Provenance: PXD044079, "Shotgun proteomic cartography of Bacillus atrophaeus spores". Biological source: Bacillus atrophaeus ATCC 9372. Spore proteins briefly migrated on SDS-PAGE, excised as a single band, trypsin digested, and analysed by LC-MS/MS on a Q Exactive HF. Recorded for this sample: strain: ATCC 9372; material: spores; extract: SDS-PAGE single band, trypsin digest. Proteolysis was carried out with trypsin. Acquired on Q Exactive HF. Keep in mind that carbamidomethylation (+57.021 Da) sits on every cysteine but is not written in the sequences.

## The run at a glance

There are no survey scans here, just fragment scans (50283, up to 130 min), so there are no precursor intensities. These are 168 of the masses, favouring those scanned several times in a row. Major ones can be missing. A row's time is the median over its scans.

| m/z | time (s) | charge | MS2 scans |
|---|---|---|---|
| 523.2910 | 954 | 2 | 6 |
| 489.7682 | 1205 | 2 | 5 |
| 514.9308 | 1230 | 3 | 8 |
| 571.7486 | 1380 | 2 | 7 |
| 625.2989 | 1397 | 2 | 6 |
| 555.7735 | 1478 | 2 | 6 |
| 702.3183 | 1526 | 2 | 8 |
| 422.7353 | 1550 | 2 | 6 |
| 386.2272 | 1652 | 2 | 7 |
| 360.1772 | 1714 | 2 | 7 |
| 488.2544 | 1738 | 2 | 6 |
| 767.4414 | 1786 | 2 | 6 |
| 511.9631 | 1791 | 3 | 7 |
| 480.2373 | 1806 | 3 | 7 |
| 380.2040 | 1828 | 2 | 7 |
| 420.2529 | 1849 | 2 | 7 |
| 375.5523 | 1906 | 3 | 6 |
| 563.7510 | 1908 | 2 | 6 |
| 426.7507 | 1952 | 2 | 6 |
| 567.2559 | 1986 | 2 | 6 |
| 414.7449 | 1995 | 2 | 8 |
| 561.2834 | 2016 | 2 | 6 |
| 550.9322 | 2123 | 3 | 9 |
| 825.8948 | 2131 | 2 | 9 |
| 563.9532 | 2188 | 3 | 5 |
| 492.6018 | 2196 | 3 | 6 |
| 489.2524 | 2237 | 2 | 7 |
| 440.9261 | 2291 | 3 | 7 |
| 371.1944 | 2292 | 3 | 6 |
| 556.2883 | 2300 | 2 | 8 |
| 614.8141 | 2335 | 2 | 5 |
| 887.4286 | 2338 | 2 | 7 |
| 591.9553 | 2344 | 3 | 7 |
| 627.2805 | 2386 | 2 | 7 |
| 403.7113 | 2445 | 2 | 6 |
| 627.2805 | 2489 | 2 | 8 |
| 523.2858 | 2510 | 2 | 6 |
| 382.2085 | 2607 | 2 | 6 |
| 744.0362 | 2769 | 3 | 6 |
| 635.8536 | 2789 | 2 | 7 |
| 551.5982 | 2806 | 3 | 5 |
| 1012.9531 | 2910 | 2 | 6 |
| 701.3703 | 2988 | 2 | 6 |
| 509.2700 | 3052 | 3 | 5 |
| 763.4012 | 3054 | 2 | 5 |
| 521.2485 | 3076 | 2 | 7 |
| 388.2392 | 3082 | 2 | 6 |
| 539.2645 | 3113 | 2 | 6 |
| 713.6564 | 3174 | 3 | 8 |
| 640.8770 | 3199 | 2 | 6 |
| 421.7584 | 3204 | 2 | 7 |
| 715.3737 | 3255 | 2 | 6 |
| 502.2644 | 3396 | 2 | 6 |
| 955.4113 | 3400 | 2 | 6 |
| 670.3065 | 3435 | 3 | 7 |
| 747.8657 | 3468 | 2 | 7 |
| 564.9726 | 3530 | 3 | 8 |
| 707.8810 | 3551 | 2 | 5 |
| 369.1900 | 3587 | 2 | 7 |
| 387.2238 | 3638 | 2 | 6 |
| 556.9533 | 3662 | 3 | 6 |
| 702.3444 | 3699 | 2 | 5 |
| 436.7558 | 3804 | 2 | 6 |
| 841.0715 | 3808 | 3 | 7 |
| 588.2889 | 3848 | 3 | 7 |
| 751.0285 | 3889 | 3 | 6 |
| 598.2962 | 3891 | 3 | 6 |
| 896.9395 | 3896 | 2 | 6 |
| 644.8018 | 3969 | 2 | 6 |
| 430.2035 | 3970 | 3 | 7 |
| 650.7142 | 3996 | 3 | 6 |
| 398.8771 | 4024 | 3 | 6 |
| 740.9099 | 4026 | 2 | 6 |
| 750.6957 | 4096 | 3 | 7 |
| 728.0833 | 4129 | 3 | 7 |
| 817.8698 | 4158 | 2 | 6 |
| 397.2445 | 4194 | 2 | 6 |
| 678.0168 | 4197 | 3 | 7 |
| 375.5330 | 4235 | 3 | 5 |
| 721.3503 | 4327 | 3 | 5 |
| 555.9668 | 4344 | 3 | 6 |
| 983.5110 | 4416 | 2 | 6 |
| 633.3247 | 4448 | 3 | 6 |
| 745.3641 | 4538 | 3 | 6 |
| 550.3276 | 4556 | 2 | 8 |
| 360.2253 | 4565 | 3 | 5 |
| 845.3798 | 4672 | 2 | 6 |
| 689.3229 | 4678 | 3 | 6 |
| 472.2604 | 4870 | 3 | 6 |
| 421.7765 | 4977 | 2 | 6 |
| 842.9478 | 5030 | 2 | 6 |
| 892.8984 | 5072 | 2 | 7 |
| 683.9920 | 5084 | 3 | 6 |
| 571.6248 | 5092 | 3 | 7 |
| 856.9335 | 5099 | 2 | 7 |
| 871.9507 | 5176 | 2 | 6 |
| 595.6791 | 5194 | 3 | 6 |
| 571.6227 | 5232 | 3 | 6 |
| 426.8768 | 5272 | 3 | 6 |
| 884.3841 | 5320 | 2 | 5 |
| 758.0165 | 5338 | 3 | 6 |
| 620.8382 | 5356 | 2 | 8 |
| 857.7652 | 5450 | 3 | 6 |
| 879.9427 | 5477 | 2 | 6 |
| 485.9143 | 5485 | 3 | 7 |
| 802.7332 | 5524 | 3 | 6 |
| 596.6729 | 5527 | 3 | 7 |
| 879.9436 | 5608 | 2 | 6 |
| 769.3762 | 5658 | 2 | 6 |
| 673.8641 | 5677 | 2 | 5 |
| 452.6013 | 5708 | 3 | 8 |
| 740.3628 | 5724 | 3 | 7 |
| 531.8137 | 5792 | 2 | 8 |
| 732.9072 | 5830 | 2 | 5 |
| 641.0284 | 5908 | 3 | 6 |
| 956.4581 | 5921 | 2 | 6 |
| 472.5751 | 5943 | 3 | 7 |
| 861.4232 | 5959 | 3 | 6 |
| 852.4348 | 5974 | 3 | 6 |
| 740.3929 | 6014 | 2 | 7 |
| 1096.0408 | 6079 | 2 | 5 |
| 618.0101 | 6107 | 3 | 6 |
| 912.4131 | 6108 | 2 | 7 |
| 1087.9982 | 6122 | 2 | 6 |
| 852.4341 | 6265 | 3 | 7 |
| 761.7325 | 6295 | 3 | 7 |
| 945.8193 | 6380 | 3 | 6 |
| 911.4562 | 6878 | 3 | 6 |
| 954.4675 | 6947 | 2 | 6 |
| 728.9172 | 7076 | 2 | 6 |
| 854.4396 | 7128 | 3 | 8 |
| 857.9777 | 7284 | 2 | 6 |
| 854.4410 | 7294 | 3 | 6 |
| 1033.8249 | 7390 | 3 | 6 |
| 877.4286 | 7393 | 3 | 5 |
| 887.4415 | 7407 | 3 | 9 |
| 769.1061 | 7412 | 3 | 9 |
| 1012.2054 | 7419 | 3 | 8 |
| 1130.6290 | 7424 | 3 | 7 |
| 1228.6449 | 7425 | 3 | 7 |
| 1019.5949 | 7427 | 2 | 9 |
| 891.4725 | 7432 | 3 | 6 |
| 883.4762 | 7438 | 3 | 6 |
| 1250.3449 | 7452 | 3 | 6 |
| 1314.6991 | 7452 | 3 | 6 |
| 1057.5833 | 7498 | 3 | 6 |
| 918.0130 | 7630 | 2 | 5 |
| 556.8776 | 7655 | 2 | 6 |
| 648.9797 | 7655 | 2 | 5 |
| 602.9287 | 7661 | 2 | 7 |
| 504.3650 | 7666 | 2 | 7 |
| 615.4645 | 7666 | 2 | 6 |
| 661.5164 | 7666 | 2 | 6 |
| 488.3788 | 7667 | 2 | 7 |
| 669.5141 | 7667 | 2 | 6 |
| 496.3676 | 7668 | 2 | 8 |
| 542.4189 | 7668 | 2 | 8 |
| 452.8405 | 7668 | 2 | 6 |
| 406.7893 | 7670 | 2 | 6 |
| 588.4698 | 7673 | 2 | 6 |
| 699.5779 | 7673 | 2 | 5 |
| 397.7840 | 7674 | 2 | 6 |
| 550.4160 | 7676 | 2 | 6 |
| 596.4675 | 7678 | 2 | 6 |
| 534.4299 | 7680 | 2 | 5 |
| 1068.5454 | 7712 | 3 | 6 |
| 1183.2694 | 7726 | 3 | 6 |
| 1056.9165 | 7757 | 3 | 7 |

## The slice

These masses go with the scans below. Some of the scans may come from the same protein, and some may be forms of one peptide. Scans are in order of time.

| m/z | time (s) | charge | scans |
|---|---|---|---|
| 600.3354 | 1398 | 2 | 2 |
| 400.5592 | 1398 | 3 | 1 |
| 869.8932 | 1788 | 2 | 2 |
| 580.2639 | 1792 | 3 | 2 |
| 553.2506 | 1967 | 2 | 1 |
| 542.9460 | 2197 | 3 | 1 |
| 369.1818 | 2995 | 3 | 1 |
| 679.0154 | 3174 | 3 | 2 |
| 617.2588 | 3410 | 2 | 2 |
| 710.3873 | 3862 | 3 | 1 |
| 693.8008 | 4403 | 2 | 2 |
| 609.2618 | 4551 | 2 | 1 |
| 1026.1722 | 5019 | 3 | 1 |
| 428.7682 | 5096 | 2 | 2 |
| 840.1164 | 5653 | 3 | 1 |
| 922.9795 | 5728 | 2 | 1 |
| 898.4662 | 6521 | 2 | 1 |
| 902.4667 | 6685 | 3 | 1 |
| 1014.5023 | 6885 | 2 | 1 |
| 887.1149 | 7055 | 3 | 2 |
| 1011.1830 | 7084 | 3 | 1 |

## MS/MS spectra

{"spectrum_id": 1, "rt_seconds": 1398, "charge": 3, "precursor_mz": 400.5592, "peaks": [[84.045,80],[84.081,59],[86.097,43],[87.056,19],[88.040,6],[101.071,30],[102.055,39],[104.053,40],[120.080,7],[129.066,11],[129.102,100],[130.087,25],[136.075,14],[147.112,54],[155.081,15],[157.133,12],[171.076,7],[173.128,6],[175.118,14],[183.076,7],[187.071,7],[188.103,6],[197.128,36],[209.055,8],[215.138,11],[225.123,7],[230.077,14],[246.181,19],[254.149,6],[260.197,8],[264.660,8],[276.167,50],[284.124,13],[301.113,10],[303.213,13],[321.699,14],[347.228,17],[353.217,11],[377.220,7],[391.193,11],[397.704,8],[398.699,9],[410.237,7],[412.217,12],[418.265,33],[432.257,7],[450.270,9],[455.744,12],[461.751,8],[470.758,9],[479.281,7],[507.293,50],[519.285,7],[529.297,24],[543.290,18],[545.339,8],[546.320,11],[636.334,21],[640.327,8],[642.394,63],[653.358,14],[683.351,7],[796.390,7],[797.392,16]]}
Putative peptide: ELKPGEQATVK, secure
Marked peaks: 147.112 -> y1, 246.181 -> y2, 347.228 -> y3, 418.265 -> y4, 546.320 -> y5, 129.102 -> y1-H2O, 130.087 -> y1-NH3, 529.297 -> y5-NH3, 264.660 -> y5-H2O²⁺, 470.758 -> y9-NH3²⁺, 225.123 -> b2-H2O, 353.217 -> b3-H2O, 450.270 -> b4-H2O, 507.293 -> b5-H2O, 254.149 -> b5-H2O²⁺, 636.334 -> b6-H2O, 102.055 -> a1, 215.138 -> a2, 284.124 -> int(PGE), 412.217 -> int(KPGE), 84.045 -> Imm-E-H2O, 84.081 -> Imm-K-NH3, 86.097 -> Imm-L/I, 101.071 -> Imm-Q

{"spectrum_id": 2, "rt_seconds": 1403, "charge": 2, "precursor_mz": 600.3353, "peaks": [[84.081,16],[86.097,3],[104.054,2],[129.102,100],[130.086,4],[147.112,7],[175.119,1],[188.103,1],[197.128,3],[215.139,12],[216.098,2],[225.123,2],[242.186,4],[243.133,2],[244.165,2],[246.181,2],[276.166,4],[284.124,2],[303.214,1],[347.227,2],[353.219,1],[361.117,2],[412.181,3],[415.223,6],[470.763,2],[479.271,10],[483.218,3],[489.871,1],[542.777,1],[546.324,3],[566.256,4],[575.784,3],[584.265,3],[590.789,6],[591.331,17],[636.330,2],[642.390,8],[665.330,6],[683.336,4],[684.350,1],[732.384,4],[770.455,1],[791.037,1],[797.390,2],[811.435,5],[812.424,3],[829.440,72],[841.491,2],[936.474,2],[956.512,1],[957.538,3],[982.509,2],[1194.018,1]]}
The same neutral mass as scan 1, in a different charge state and at about the same time. The peaks in common include scan 1's y1, y2, y3 and y5.
Putative peptide: ELKPGEQATVK, secure
Marked peaks: 147.112 -> y1, 246.181 -> y2, 347.227 -> y3, 546.324 -> y5, 732.384 -> y7, 829.440 -> y8, 415.223 -> y8²⁺, 957.538 -> y9, 479.271 -> y9²⁺, 243.133 -> b2, 129.102 -> y1-H2O, 130.086 -> y1-NH3, 811.435 -> y8-H2O, 470.763 -> y9-NH3²⁺, 225.123 -> b2-H2O, 353.219 -> b3-H2O, 636.330 -> b6-H2O, 936.474 -> b9-H2O, 215.139 -> a2, 591.331 -> parent-H2O²⁺, 242.186 -> int(LK), 284.124 -> int(PGE), 412.181 -> int(PGEQ), 483.218 -> int(PGEQA), 584.265 -> int(PGEQAT), 84.081 -> Imm-K-NH3, 86.097 -> Imm-L/I
Probable second peptide in the scan: MNDAQPLEKR (2+), giving 175.119 -> y1, 303.214 -> y2, 361.117 -> b3, 642.390 -> y5, 770.455 -> y6, 841.491 -> y7, 956.512 -> y8

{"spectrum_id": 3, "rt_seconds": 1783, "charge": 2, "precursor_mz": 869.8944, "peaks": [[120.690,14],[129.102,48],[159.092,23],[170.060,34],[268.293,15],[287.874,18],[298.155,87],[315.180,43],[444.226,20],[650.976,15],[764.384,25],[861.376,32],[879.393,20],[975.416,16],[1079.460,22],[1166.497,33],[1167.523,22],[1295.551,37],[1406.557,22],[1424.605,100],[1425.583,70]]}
Putative peptide: WKEESEADQTASETK, probable
Marked peaks: 764.384 -> y7, 879.393 -> y8, 1166.497 -> y11, 1295.551 -> y12, 1424.605 -> y13, 315.180 -> b2, 444.226 -> b3, 975.416 -> b8, 129.102 -> y1-H2O, 298.155 -> b2-NH3, 861.376 -> parent-NH3²⁺, 159.092 -> Imm-W

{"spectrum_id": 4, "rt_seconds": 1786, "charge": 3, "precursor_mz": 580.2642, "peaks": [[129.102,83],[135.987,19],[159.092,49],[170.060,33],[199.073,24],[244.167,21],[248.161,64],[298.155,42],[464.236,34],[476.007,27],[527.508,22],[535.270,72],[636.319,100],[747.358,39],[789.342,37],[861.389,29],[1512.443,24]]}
Putative peptide: WKEESEADQTASETK, probable
Marked peaks: 248.161 -> y2, 464.236 -> y4, 535.270 -> y5, 636.319 -> y6, 789.342 -> b6, 129.102 -> y1-H2O, 747.358 -> y7-NH3, 861.389 -> y8-H2O, 298.155 -> b2-NH3, 159.092 -> Imm-W

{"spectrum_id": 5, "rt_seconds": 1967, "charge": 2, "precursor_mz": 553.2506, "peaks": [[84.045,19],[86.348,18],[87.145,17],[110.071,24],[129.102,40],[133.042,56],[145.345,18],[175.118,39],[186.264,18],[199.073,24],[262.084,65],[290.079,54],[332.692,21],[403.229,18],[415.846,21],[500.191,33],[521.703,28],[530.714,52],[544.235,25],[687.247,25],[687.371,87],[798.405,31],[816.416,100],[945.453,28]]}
Putative peptide: CEEGNIVER, secure
Marked peaks: 175.118 -> y1, 403.229 -> y3, 687.371 -> y6, 816.416 -> y7, 945.453 -> y8, 290.079 -> b2, 798.405 -> y7-H2O, 133.042 -> a1, 262.084 -> a2, 544.235 -> parent-H2O²⁺, 84.045 -> Imm-E-H2O

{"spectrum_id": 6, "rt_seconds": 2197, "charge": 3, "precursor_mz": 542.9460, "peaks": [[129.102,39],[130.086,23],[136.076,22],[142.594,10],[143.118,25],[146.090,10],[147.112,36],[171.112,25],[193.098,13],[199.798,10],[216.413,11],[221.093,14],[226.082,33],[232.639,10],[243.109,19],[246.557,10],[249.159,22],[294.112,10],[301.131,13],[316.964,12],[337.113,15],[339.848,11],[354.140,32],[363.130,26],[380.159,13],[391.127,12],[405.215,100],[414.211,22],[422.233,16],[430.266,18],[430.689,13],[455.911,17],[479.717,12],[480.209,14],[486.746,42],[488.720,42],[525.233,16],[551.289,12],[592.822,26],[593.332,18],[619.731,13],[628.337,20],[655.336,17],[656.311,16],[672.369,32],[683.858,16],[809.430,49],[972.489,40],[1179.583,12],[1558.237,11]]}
Putative peptide: ENQAVIYHQNPSVK, secure
Marked peaks: 147.112 -> y1, 430.266 -> y4, 672.369 -> y6, 809.430 -> y7, 405.215 -> y7²⁺, 972.489 -> y8, 486.746 -> y8²⁺, 592.822 -> y10²⁺, 628.337 -> y11²⁺, 655.336 -> b6, 129.102 -> y1-H2O, 130.086 -> y1-NH3, 683.858 -> y12-NH3²⁺, 226.082 -> b2-H2O, 354.140 -> b3-H2O, 525.233 -> b5-NH3, 143.118 -> int(AV-CO), 171.112 -> int(AV), 243.109 -> int(NQ), 301.131 -> int(YH), 414.211 -> int(IYH), 136.076 -> Imm-Y

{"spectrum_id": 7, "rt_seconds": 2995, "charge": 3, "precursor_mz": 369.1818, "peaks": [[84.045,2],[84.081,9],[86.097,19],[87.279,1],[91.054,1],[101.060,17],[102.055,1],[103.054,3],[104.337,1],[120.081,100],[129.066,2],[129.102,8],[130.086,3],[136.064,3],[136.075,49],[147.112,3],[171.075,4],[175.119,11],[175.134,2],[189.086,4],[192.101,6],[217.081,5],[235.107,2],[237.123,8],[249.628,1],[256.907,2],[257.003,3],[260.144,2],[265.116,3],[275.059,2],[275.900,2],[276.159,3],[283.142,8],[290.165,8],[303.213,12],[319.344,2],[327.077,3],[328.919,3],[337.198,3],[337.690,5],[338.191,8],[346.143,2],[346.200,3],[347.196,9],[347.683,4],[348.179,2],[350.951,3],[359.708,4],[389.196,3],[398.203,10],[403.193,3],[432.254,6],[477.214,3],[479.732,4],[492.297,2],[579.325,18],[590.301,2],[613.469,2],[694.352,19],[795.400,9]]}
Putative peptide: FYTDFEKR, secure
Marked peaks: 175.119 -> y1, 303.213 -> y2, 432.254 -> y3, 579.325 -> y4, 290.165 -> y4²⁺, 694.352 -> y5, 347.683 -> y5²⁺, 795.400 -> y6, 398.203 -> y6²⁺, 479.732 -> y7²⁺, 389.196 -> y6-H2O²⁺, 283.142 -> a2, 189.086 -> int(TD-CO), 217.081 -> int(TD), 237.123 -> int(YT-CO), 265.116 -> int(YT), 84.045 -> Imm-E-H2O, 84.081 -> Imm-K-NH3, 102.055 -> Imm-E, 120.081 -> Imm-F, 136.075 -> Imm-Y

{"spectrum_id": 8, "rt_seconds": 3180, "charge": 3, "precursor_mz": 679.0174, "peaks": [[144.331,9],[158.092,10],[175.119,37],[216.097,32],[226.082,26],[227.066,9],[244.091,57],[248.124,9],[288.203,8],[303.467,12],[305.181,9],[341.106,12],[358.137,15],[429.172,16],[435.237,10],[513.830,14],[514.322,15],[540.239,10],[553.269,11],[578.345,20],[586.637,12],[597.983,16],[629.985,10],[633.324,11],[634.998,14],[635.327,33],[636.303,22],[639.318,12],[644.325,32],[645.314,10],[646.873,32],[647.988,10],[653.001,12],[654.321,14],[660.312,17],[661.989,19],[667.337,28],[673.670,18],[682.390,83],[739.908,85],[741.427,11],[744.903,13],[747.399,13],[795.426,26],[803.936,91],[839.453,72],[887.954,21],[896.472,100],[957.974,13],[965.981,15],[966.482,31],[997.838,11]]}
Putative peptide: NENAQDAHEAIRPTSILR, secure
Marked peaks: 175.119 -> y1, 288.203 -> y2, 513.830 -> y9²⁺, 578.345 -> y10²⁺, 646.873 -> y11²⁺, 682.390 -> y12²⁺, 739.908 -> y13²⁺, 803.936 -> y14²⁺, 839.453 -> y15²⁺, 896.472 -> y16²⁺, 597.983 -> y16³⁺, 244.091 -> b2, 358.137 -> b3, 429.172 -> b4, 158.092 -> y1-NH3, 795.426 -> y14-NH3²⁺, 887.954 -> y16-NH3²⁺, 226.082 -> b2-H2O, 227.066 -> b2-NH3, 341.106 -> b3-NH3, 216.097 -> a2

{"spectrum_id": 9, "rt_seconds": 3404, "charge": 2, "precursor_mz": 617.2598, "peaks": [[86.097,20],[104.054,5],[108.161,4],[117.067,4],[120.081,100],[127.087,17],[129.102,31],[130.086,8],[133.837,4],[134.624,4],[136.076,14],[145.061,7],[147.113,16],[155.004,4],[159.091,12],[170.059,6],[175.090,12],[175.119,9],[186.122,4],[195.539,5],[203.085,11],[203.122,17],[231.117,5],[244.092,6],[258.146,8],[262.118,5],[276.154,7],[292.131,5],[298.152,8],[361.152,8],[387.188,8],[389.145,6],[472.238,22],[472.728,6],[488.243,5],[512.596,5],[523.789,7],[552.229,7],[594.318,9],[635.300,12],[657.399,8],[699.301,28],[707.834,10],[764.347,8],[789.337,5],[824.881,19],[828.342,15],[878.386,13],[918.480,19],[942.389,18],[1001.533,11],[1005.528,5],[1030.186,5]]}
Putative peptide: SGFNEFM(ox)EEK, secure
Marked peaks: 147.113 -> y1, 276.154 -> y2, 552.229 -> y4, 699.301 -> y5, 828.342 -> y6, 942.389 -> y7, 145.061 -> b2, 292.131 -> b3, 129.102 -> y1-H2O, 130.086 -> y1-NH3, 258.146 -> y2-H2O, 387.188 -> y3-H2O, 635.300 -> y5-CH4SO, 764.347 -> y6-CH4SO, 878.386 -> y7-CH4SO, 389.145 -> b4-NH3, 117.067 -> a2, 104.054 -> Imm-M, 120.081 -> Imm-F

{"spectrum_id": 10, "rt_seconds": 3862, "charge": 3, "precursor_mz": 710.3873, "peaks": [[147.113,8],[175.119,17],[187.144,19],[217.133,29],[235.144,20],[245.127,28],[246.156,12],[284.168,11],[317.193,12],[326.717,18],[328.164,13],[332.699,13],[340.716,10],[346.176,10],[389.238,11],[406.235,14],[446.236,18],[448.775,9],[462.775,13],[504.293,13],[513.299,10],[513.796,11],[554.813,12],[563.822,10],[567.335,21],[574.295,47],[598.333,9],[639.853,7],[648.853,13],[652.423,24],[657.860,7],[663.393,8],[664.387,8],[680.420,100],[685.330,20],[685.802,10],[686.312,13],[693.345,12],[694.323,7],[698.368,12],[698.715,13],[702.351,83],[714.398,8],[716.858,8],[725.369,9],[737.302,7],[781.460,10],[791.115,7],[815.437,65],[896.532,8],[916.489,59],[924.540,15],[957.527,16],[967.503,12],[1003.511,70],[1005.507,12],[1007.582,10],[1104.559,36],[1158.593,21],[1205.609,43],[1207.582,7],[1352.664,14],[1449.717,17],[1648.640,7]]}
Putative peptide: KRNPALPFTTSTLQQEAAR, secure
Marked peaks: 175.119 -> y1, 246.156 -> y2, 317.193 -> y3, 446.236 -> y4, 574.295 -> y5, 702.351 -> y6, 815.437 -> y7, 916.489 -> y8, 1003.511 -> y9, 1104.559 -> y10, 1205.609 -> y11, 1352.664 -> y12, 1449.717 -> y13, 725.369 -> y13²⁺, 567.335 -> b5, 284.168 -> b5²⁺, 680.420 -> b6, 340.716 -> b6²⁺, 389.238 -> b7²⁺, 924.540 -> b8, 462.775 -> b8²⁺, 513.299 -> b9²⁺, 563.822 -> b10²⁺, 657.860 -> b12²⁺, 714.398 -> b13²⁺, 685.330 -> y6-NH3, 716.858 -> y13-NH3²⁺, 663.393 -> b6-NH3, 1007.582 -> b9-H2O, 504.293 -> b9-H2O²⁺, 554.813 -> b10-H2O²⁺, 598.333 -> b11-H2O²⁺, 648.853 -> b12-H2O²⁺, 652.423 -> a6, 217.133 -> int(PF-CO), 245.127 -> int(PF), 328.164 -> int(PFT-H2O), 346.176 -> int(PFT), 513.796 -> b9²⁺ M+1

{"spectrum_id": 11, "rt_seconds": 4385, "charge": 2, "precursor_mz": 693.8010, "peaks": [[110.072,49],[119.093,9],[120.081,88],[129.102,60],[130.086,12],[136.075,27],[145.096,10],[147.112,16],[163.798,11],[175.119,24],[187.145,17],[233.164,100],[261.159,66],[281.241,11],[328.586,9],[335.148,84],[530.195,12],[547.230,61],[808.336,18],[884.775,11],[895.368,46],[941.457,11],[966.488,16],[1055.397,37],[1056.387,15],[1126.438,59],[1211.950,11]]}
Putative peptide: FLACSNFPDCR, secure
Marked peaks: 175.119 -> y1, 335.148 -> y2, 547.230 -> y4, 808.336 -> y6, 895.368 -> y7, 1055.397 -> y8, 1126.438 -> y9, 261.159 -> b2, 530.195 -> y4-NH3, 233.164 -> a2, 120.081 -> Imm-F

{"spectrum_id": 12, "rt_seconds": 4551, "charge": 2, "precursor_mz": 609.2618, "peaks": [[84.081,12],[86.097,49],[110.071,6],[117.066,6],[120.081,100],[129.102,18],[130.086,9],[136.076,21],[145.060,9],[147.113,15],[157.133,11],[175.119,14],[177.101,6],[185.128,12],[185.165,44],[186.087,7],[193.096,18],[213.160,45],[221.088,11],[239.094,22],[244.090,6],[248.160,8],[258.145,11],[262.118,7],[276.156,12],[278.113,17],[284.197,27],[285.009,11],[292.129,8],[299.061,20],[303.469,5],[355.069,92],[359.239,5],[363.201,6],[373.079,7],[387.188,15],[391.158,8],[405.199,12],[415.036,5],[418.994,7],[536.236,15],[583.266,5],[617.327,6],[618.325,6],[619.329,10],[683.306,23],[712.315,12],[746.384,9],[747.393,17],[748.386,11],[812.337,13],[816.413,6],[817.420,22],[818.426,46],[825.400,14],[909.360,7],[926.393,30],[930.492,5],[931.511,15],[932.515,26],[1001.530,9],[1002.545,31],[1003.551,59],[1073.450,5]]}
Relative to scan 9, the neutral mass is about 16.00 Da lighter. The peaks in common include that scan's b2, b3, y1 and y2. Moved by the same mass: scan 9's y4 to 536.236, y5 to 683.306, y6 to 812.337, y7 to 926.393.
Putative peptide: SGFNEFMEEK, secure
Marked peaks: 147.113 -> y1, 276.156 -> y2, 405.199 -> y3, 536.236 -> y4, 683.306 -> y5, 812.337 -> y6, 926.393 -> y7, 1073.450 -> y8, 145.060 -> b2, 292.129 -> b3, 129.102 -> y1-H2O, 130.086 -> y1-NH3, 258.145 -> y2-H2O, 387.188 -> y3-H2O, 909.360 -> y7-NH3, 117.066 -> a2, 391.158 -> int(FNE), 84.081 -> Imm-K-NH3, 120.081 -> Imm-F

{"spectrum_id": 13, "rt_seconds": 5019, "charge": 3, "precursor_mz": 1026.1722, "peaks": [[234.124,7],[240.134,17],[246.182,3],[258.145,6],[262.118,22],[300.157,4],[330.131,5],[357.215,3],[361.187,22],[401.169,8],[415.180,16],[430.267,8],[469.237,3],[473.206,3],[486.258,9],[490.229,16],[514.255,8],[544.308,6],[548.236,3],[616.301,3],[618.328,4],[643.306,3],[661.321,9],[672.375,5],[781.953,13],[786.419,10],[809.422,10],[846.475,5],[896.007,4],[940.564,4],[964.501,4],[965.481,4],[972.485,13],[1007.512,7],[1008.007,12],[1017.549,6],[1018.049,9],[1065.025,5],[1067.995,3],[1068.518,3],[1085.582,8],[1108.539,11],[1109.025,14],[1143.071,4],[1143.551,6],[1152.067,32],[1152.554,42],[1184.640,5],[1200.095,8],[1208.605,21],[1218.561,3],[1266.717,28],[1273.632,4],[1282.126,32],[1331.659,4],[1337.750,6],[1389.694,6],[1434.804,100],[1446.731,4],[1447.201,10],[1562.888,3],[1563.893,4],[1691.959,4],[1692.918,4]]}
Against scan 6, the neutral mass is about 1449.68 Da heavier. The peaks in common include that scan's y4, y6, y7 and y8.
Putative peptide: ALDDVFLSSDSSGRENQAVIYHQNPSVK, secure
Marked peaks: 246.182 -> y2, 430.267 -> y4, 544.308 -> y5, 672.375 -> y6, 809.422 -> y7, 972.485 -> y8, 1085.582 -> y9, 1184.640 -> y10, 1007.512 -> y18²⁺, 1065.025 -> y19²⁺, 1108.539 -> y20²⁺, 1152.067 -> y21²⁺, 1208.605 -> y22²⁺, 1282.126 -> y23²⁺, 1331.659 -> y24²⁺, 300.157 -> b3, 415.180 -> b4, 514.255 -> b5, 661.321 -> b6, 1143.071 -> y21-H2O²⁺, 1143.551 -> y21-NH3²⁺, 1200.095 -> y22-NH3²⁺, 1273.632 -> y23-NH3²⁺, 643.306 -> b6-H2O, 486.258 -> a5, 330.131 -> int(DDV), 1008.007 -> y18²⁺ M+1

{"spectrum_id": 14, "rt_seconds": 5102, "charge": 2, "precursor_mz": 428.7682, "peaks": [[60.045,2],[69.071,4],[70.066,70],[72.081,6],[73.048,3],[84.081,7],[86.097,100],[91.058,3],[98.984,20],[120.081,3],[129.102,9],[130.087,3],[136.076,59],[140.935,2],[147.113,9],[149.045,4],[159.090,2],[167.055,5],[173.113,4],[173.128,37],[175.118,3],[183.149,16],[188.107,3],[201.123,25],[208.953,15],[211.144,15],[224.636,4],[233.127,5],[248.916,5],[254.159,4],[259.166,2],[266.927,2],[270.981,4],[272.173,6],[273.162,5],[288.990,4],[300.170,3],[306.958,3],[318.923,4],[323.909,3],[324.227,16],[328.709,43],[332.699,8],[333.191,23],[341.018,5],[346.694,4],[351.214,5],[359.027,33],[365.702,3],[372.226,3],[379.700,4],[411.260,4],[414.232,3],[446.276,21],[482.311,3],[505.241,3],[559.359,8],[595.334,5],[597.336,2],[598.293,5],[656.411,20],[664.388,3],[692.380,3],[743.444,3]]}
Putative peptide: ISPILWK, secure
Marked peaks: 147.113 -> y1, 333.191 -> y2, 446.276 -> y3, 559.359 -> y4, 656.411 -> y5, 328.709 -> y5²⁺, 743.444 -> y6, 372.226 -> y6²⁺, 201.123 -> b2, 411.260 -> b4, 129.102 -> y1-H2O, 130.087 -> y1-NH3, 173.128 -> a2, 183.149 -> int(PI-CO), 211.144 -> int(PI), 272.173 -> int(LW-CO), 300.170 -> int(LW), 324.227 -> int(PIL), 60.045 -> Imm-S, 70.066 -> Imm-P, 84.081 -> Imm-K-NH3, 86.097 -> Imm-L/I, 159.090 -> Imm-W

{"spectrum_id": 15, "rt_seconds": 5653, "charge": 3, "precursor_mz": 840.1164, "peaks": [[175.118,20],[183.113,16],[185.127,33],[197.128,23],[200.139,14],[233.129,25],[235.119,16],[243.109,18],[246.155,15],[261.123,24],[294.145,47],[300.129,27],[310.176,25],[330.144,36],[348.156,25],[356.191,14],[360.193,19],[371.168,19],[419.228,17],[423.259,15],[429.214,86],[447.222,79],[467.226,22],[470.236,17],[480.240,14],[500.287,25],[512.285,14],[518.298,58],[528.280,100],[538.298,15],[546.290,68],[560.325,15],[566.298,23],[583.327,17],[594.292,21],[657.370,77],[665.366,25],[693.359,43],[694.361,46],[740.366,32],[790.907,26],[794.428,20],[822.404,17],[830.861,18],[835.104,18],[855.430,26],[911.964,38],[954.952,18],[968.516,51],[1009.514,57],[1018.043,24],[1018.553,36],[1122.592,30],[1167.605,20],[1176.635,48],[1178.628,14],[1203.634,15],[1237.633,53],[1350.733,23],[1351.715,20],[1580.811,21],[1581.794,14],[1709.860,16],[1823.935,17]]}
Putative peptide: IAGNQVILETEIDISQHPHIYK, secure
Marked peaks: 310.176 -> y2, 423.259 -> y3, 560.325 -> y4, 657.370 -> y5, 794.428 -> y6, 1009.514 -> y8, 1122.592 -> y9, 1237.633 -> y10, 1350.733 -> y11, 1580.811 -> y13, 790.907 -> y13²⁺, 1709.860 -> y14, 855.430 -> y14²⁺, 911.964 -> y15²⁺, 968.516 -> y16²⁺, 1018.043 -> y17²⁺, 1167.605 -> y20²⁺, 185.127 -> b2, 356.191 -> b4, 583.327 -> b6, 467.226 -> b5-NH3, 566.298 -> b6-NH3, 243.109 -> int(AGN), 300.129 -> int(GNQ), 371.168 -> int(AGNQ), 1018.553 -> y17²⁺ M+1

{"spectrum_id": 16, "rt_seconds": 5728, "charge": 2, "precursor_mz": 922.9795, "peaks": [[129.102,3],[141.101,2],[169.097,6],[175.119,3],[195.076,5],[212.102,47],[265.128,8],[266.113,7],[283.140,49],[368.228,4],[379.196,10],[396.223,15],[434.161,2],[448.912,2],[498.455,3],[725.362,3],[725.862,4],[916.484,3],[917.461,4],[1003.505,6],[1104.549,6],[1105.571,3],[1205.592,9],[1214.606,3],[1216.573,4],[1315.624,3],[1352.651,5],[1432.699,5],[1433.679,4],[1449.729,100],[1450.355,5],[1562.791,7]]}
Compared with scan 10, this peptide measures about 284.20 Da lighter. Recurring here: scan 10's y1, y8, y9, y10, y13 and y13²⁺. Shifted by that mass: scan 10's b5 to 283.140 (b3 here), b6 to 396.223 (b4 here).
Putative peptide: NPALPFTTSTLQQEAAR, secure
Marked peaks: 175.119 -> y1, 916.484 -> y8, 1003.505 -> y9, 1104.549 -> y10, 1449.729 -> y13, 725.362 -> y13²⁺, 212.102 -> b2, 283.140 -> b3, 396.223 -> b4, 1432.699 -> y13-NH3, 195.076 -> b2-NH3, 265.128 -> b3-H2O, 266.113 -> b3-NH3, 379.196 -> b4-NH3, 368.228 -> a4, 141.101 -> int(PA-CO), 169.097 -> int(PA), 725.862 -> y13²⁺ M+1

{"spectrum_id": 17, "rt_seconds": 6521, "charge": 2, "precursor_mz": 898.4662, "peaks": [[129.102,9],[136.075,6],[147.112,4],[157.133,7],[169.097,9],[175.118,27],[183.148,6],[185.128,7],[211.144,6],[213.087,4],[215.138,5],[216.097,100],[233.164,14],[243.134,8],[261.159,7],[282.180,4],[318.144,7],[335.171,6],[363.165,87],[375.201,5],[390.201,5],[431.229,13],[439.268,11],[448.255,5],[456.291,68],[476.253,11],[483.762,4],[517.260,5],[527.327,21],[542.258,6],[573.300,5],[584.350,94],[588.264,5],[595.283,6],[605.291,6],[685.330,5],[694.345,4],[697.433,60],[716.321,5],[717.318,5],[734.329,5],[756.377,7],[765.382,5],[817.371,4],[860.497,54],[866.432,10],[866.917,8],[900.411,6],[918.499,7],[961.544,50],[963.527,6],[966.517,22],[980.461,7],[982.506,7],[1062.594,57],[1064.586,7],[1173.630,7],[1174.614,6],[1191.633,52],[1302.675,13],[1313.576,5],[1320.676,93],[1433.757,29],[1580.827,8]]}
Putative peptide: TNFIEETTYLGAPAIR, secure
Marked peaks: 175.118 -> y1, 456.291 -> y4, 527.327 -> y5, 584.350 -> y6, 697.433 -> y7, 860.497 -> y8, 961.544 -> y9, 1062.594 -> y10, 1191.633 -> y11, 1320.676 -> y12, 1433.757 -> y13, 1580.827 -> y14, 216.097 -> b2, 363.165 -> b3, 476.253 -> b4, 605.291 -> b5, 734.329 -> b6, 439.268 -> y4-NH3, 1173.630 -> y11-H2O, 1174.614 -> y11-NH3, 1302.675 -> y12-H2O, 588.264 -> b5-NH3, 716.321 -> b6-H2O, 817.371 -> b7-H2O, 335.171 -> a3, 448.255 -> a4, 157.133 -> int(AI-CO), 169.097 -> int(AP), 185.128 -> int(AI), 215.138 -> int(IE-CO), 233.164 -> int(FI-CO), 243.134 -> int(IE), 261.159 -> int(FI), 282.180 -> int(PAI), 375.201 -> int(NFI), 390.201 -> int(FIE), 136.075 -> Imm-Y

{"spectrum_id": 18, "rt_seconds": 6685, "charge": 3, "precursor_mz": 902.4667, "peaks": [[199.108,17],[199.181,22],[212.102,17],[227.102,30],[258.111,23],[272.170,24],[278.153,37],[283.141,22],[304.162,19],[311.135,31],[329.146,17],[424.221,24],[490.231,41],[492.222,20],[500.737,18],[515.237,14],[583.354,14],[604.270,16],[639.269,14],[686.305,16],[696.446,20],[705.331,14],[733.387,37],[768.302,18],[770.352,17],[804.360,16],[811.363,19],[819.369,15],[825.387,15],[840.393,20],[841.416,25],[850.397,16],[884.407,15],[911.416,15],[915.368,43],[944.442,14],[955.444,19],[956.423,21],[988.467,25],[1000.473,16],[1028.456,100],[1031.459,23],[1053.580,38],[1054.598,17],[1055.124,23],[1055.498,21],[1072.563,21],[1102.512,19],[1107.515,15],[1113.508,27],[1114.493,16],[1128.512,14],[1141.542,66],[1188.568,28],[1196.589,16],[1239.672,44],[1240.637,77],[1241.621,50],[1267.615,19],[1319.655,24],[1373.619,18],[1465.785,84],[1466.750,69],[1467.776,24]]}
Putative peptide: AGNQHMEFILVPEWGSNVISIVHK, probable
Marked peaks: 583.354 -> y5, 696.446 -> y6, 1239.672 -> y11, 1465.785 -> y13, 733.387 -> y13²⁺, 639.269 -> b6, 768.302 -> b7, 915.368 -> b8, 1028.456 -> b9, 1141.542 -> b10, 1240.637 -> b11, 311.135 -> b6-H2O²⁺, 1319.655 -> b12-H2O

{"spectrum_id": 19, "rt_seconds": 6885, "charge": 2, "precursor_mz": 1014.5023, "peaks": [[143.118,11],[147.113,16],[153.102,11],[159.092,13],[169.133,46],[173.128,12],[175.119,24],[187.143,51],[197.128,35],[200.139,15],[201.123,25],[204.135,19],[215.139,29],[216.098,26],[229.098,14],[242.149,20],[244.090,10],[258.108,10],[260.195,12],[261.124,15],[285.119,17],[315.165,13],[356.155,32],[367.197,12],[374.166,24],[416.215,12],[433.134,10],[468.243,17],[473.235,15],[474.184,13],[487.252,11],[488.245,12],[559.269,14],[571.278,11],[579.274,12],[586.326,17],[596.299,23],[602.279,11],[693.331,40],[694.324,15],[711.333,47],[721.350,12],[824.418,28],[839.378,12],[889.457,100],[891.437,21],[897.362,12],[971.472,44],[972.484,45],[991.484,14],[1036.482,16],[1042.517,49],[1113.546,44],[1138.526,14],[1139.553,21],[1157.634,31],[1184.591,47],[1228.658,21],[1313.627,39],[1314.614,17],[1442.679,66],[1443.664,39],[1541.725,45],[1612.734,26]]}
Putative peptide: ISNTAVEEAAAFIDQTYGK, secure
Marked peaks: 147.113 -> y1, 204.135 -> y2, 367.197 -> y3, 468.243 -> y4, 596.299 -> y5, 711.333 -> y6, 824.418 -> y7, 971.472 -> y8, 1042.517 -> y9, 1113.546 -> y10, 1184.591 -> y11, 1313.627 -> y12, 1442.679 -> y13, 1541.725 -> y14, 201.123 -> b2, 315.165 -> b3, 416.215 -> b4, 487.252 -> b5, 586.326 -> b6, 579.274 -> y5-NH3, 693.331 -> y6-H2O, 173.128 -> a2, 216.098 -> int(NT), 244.090 -> int(DQ), 374.166 -> int(SNTA), 972.484 -> y8 M+1

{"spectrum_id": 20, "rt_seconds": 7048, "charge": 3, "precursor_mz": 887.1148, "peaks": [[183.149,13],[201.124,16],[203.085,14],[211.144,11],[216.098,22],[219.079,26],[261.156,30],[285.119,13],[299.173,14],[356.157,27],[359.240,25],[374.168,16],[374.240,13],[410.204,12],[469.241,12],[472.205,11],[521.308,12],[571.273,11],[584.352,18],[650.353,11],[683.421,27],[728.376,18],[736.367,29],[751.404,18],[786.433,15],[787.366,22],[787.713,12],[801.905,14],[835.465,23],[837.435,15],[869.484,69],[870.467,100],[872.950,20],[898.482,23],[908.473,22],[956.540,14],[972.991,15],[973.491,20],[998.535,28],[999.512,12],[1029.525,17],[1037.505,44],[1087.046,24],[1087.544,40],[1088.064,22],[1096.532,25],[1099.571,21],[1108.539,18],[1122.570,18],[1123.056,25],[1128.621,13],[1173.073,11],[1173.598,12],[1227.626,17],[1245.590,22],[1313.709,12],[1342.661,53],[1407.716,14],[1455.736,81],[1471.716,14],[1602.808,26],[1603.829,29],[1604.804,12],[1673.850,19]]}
Against scan 19, the neutral mass is about 631.33 Da heavier. The peaks in common include scan 19's b2. Shifted by that mass: scan 19's y2 to 835.465 (y8 here), y3 to 998.535 (y9 here), y4 to 1099.571 (y10 here), y5 to 1227.626 (y11 here), y6 to 1342.661 (y12 here).
Putative peptide: ISNTAVEEAAAFIDQTYGKEFLGGK, secure
Marked peaks: 261.156 -> y3, 374.240 -> y4, 521.308 -> y5, 650.353 -> y6, 835.465 -> y8, 998.535 -> y9, 1099.571 -> y10, 1227.626 -> y11, 1342.661 -> y12, 1455.736 -> y13, 728.376 -> y13²⁺, 1602.808 -> y14, 801.905 -> y14²⁺, 1673.850 -> y15, 837.435 -> y15²⁺, 872.950 -> y16²⁺, 908.473 -> y17²⁺, 972.991 -> y18²⁺, 1037.505 -> y19²⁺, 1087.046 -> y20²⁺, 1122.570 -> y21²⁺, 1173.073 -> y22²⁺, 201.124 -> b2, 469.241 -> b5-H2O, 374.168 -> int(SNTA), 973.491 -> y18²⁺ M+1, 1087.544 -> y20²⁺ M+1

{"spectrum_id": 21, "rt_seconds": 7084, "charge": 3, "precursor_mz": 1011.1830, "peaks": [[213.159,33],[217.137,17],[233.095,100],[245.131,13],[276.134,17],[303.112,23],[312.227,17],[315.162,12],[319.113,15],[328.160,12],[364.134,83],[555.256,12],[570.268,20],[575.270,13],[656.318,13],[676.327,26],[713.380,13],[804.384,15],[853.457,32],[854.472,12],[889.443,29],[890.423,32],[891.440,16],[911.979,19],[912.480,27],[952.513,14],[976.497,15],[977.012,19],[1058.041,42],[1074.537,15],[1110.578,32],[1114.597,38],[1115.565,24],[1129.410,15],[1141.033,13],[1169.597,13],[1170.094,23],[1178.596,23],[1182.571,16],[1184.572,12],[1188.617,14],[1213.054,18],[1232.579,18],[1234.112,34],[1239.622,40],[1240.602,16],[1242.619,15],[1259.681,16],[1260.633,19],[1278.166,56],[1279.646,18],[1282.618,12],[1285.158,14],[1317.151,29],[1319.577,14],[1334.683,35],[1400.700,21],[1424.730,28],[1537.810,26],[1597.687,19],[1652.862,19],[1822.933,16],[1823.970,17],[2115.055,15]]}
Putative peptide: TMMIAQQLYEGIDLGKEGTVGLITYMR, secure
Marked peaks: 570.268 -> y4, 853.457 -> y7, 952.513 -> y8, 1110.578 -> y10, 1239.622 -> y11, 1424.730 -> y13, 1537.810 -> y14, 1652.862 -> y15, 1822.933 -> y17, 911.979 -> y17²⁺, 976.497 -> y18²⁺, 2115.055 -> y19, 1058.041 -> y19²⁺, 1114.597 -> y20²⁺, 1178.596 -> y21²⁺, 1242.619 -> y22²⁺, 1278.166 -> y23²⁺, 1334.683 -> y24²⁺, 233.095 -> b2, 364.134 -> b3, 676.327 -> b6, 804.384 -> b7, 1169.597 -> y21-H2O²⁺, 1170.094 -> y21-NH3²⁺, 1234.112 -> y22-NH3²⁺, 217.137 -> int(MI-CO), 245.131 -> int(MI), 315.162 -> int(GKE), 328.160 -> int(AQQ), 912.480 -> y17²⁺ M+1

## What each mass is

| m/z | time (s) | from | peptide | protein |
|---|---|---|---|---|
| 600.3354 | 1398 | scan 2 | ELKPGEQATVK | Epimerase (A0ABN3ZCH7) |
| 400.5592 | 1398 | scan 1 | ELKPGEQATVK | Epimerase (A0ABN3ZCH7) |
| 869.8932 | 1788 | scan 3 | WKEESEADQTASETK | Permease IIC component (A0ABN3ZFH6) |
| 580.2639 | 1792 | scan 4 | WKEESEADQTASETK | Permease IIC component (A0ABN3ZFH6) |
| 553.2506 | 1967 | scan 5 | CEEGNIVER | topA |
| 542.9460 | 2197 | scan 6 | ENQAVIYHQNPSVK | Epimerase (A0ABN3ZCH7) |
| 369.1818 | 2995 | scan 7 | FYTDFEKR | topA |
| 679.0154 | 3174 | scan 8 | NENAQDAHEAIRPTSILR | topA |
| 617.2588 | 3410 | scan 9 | SGFNEFM(ox)EEK | Permease IIC component (A0ABN3ZFH6) |
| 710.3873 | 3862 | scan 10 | KRNPALPFTTSTLQQEAAR | topA |
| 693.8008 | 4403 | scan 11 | FLACSNFPDCR | topA |
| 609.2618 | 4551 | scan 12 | SGFNEFMEEK | Permease IIC component (A0ABN3ZFH6) |
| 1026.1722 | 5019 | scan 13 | ALDDVFLSSDSSGRENQAVIYHQNPSVK | Epimerase (A0ABN3ZCH7) |
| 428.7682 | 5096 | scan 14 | ISPILWK | topA |
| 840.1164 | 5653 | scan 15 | IAGNQVILETEIDISQHPHIYK | Epimerase (A0ABN3ZCH7) |
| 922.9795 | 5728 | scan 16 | NPALPFTTSTLQQEAAR | topA |
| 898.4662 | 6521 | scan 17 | TNFIEETTYLGAPAIR | Epimerase (A0ABN3ZCH7) |
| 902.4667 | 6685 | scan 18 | AGNQHMEFILVPEWGSNVISIVHK | Epimerase (A0ABN3ZCH7) |
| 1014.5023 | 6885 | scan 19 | ISNTAVEEAAAFIDQTYGK | topA |
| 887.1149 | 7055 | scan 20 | ISNTAVEEAAAFIDQTYGKEFLGGK | topA |
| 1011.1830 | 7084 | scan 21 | TMMIAQQLYEGIDLGKEGTVGLITYMR | topA |

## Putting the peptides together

- Scans 1, 2, 6, 13, 15, 17 and 18: 6 peptides of Epimerase (BATR1942_07235, A0ABN3ZCH7). These scans cover residues 4-43, 118-139, 230-257 and 306-316 of its 323 residues.
- Scans 3, 4, 9 and 12: 2 peptides of Permease IIC component (BATR1942_17130, A0ABN3ZFH6). These scans cover residues 2-11 and 430-444 of its 450 residues.
- Scans 5, 7, 8, 10, 11, 14, 16, 19, 20 and 21: 10 peptides of DNA topoisomerase 1 (topA, A0ABM5LW71). These scans cover residues 150-156, 247-265, 274-300, 306-330, 337-354, 550-557, 596-606 and 622-630 of its 691 residues.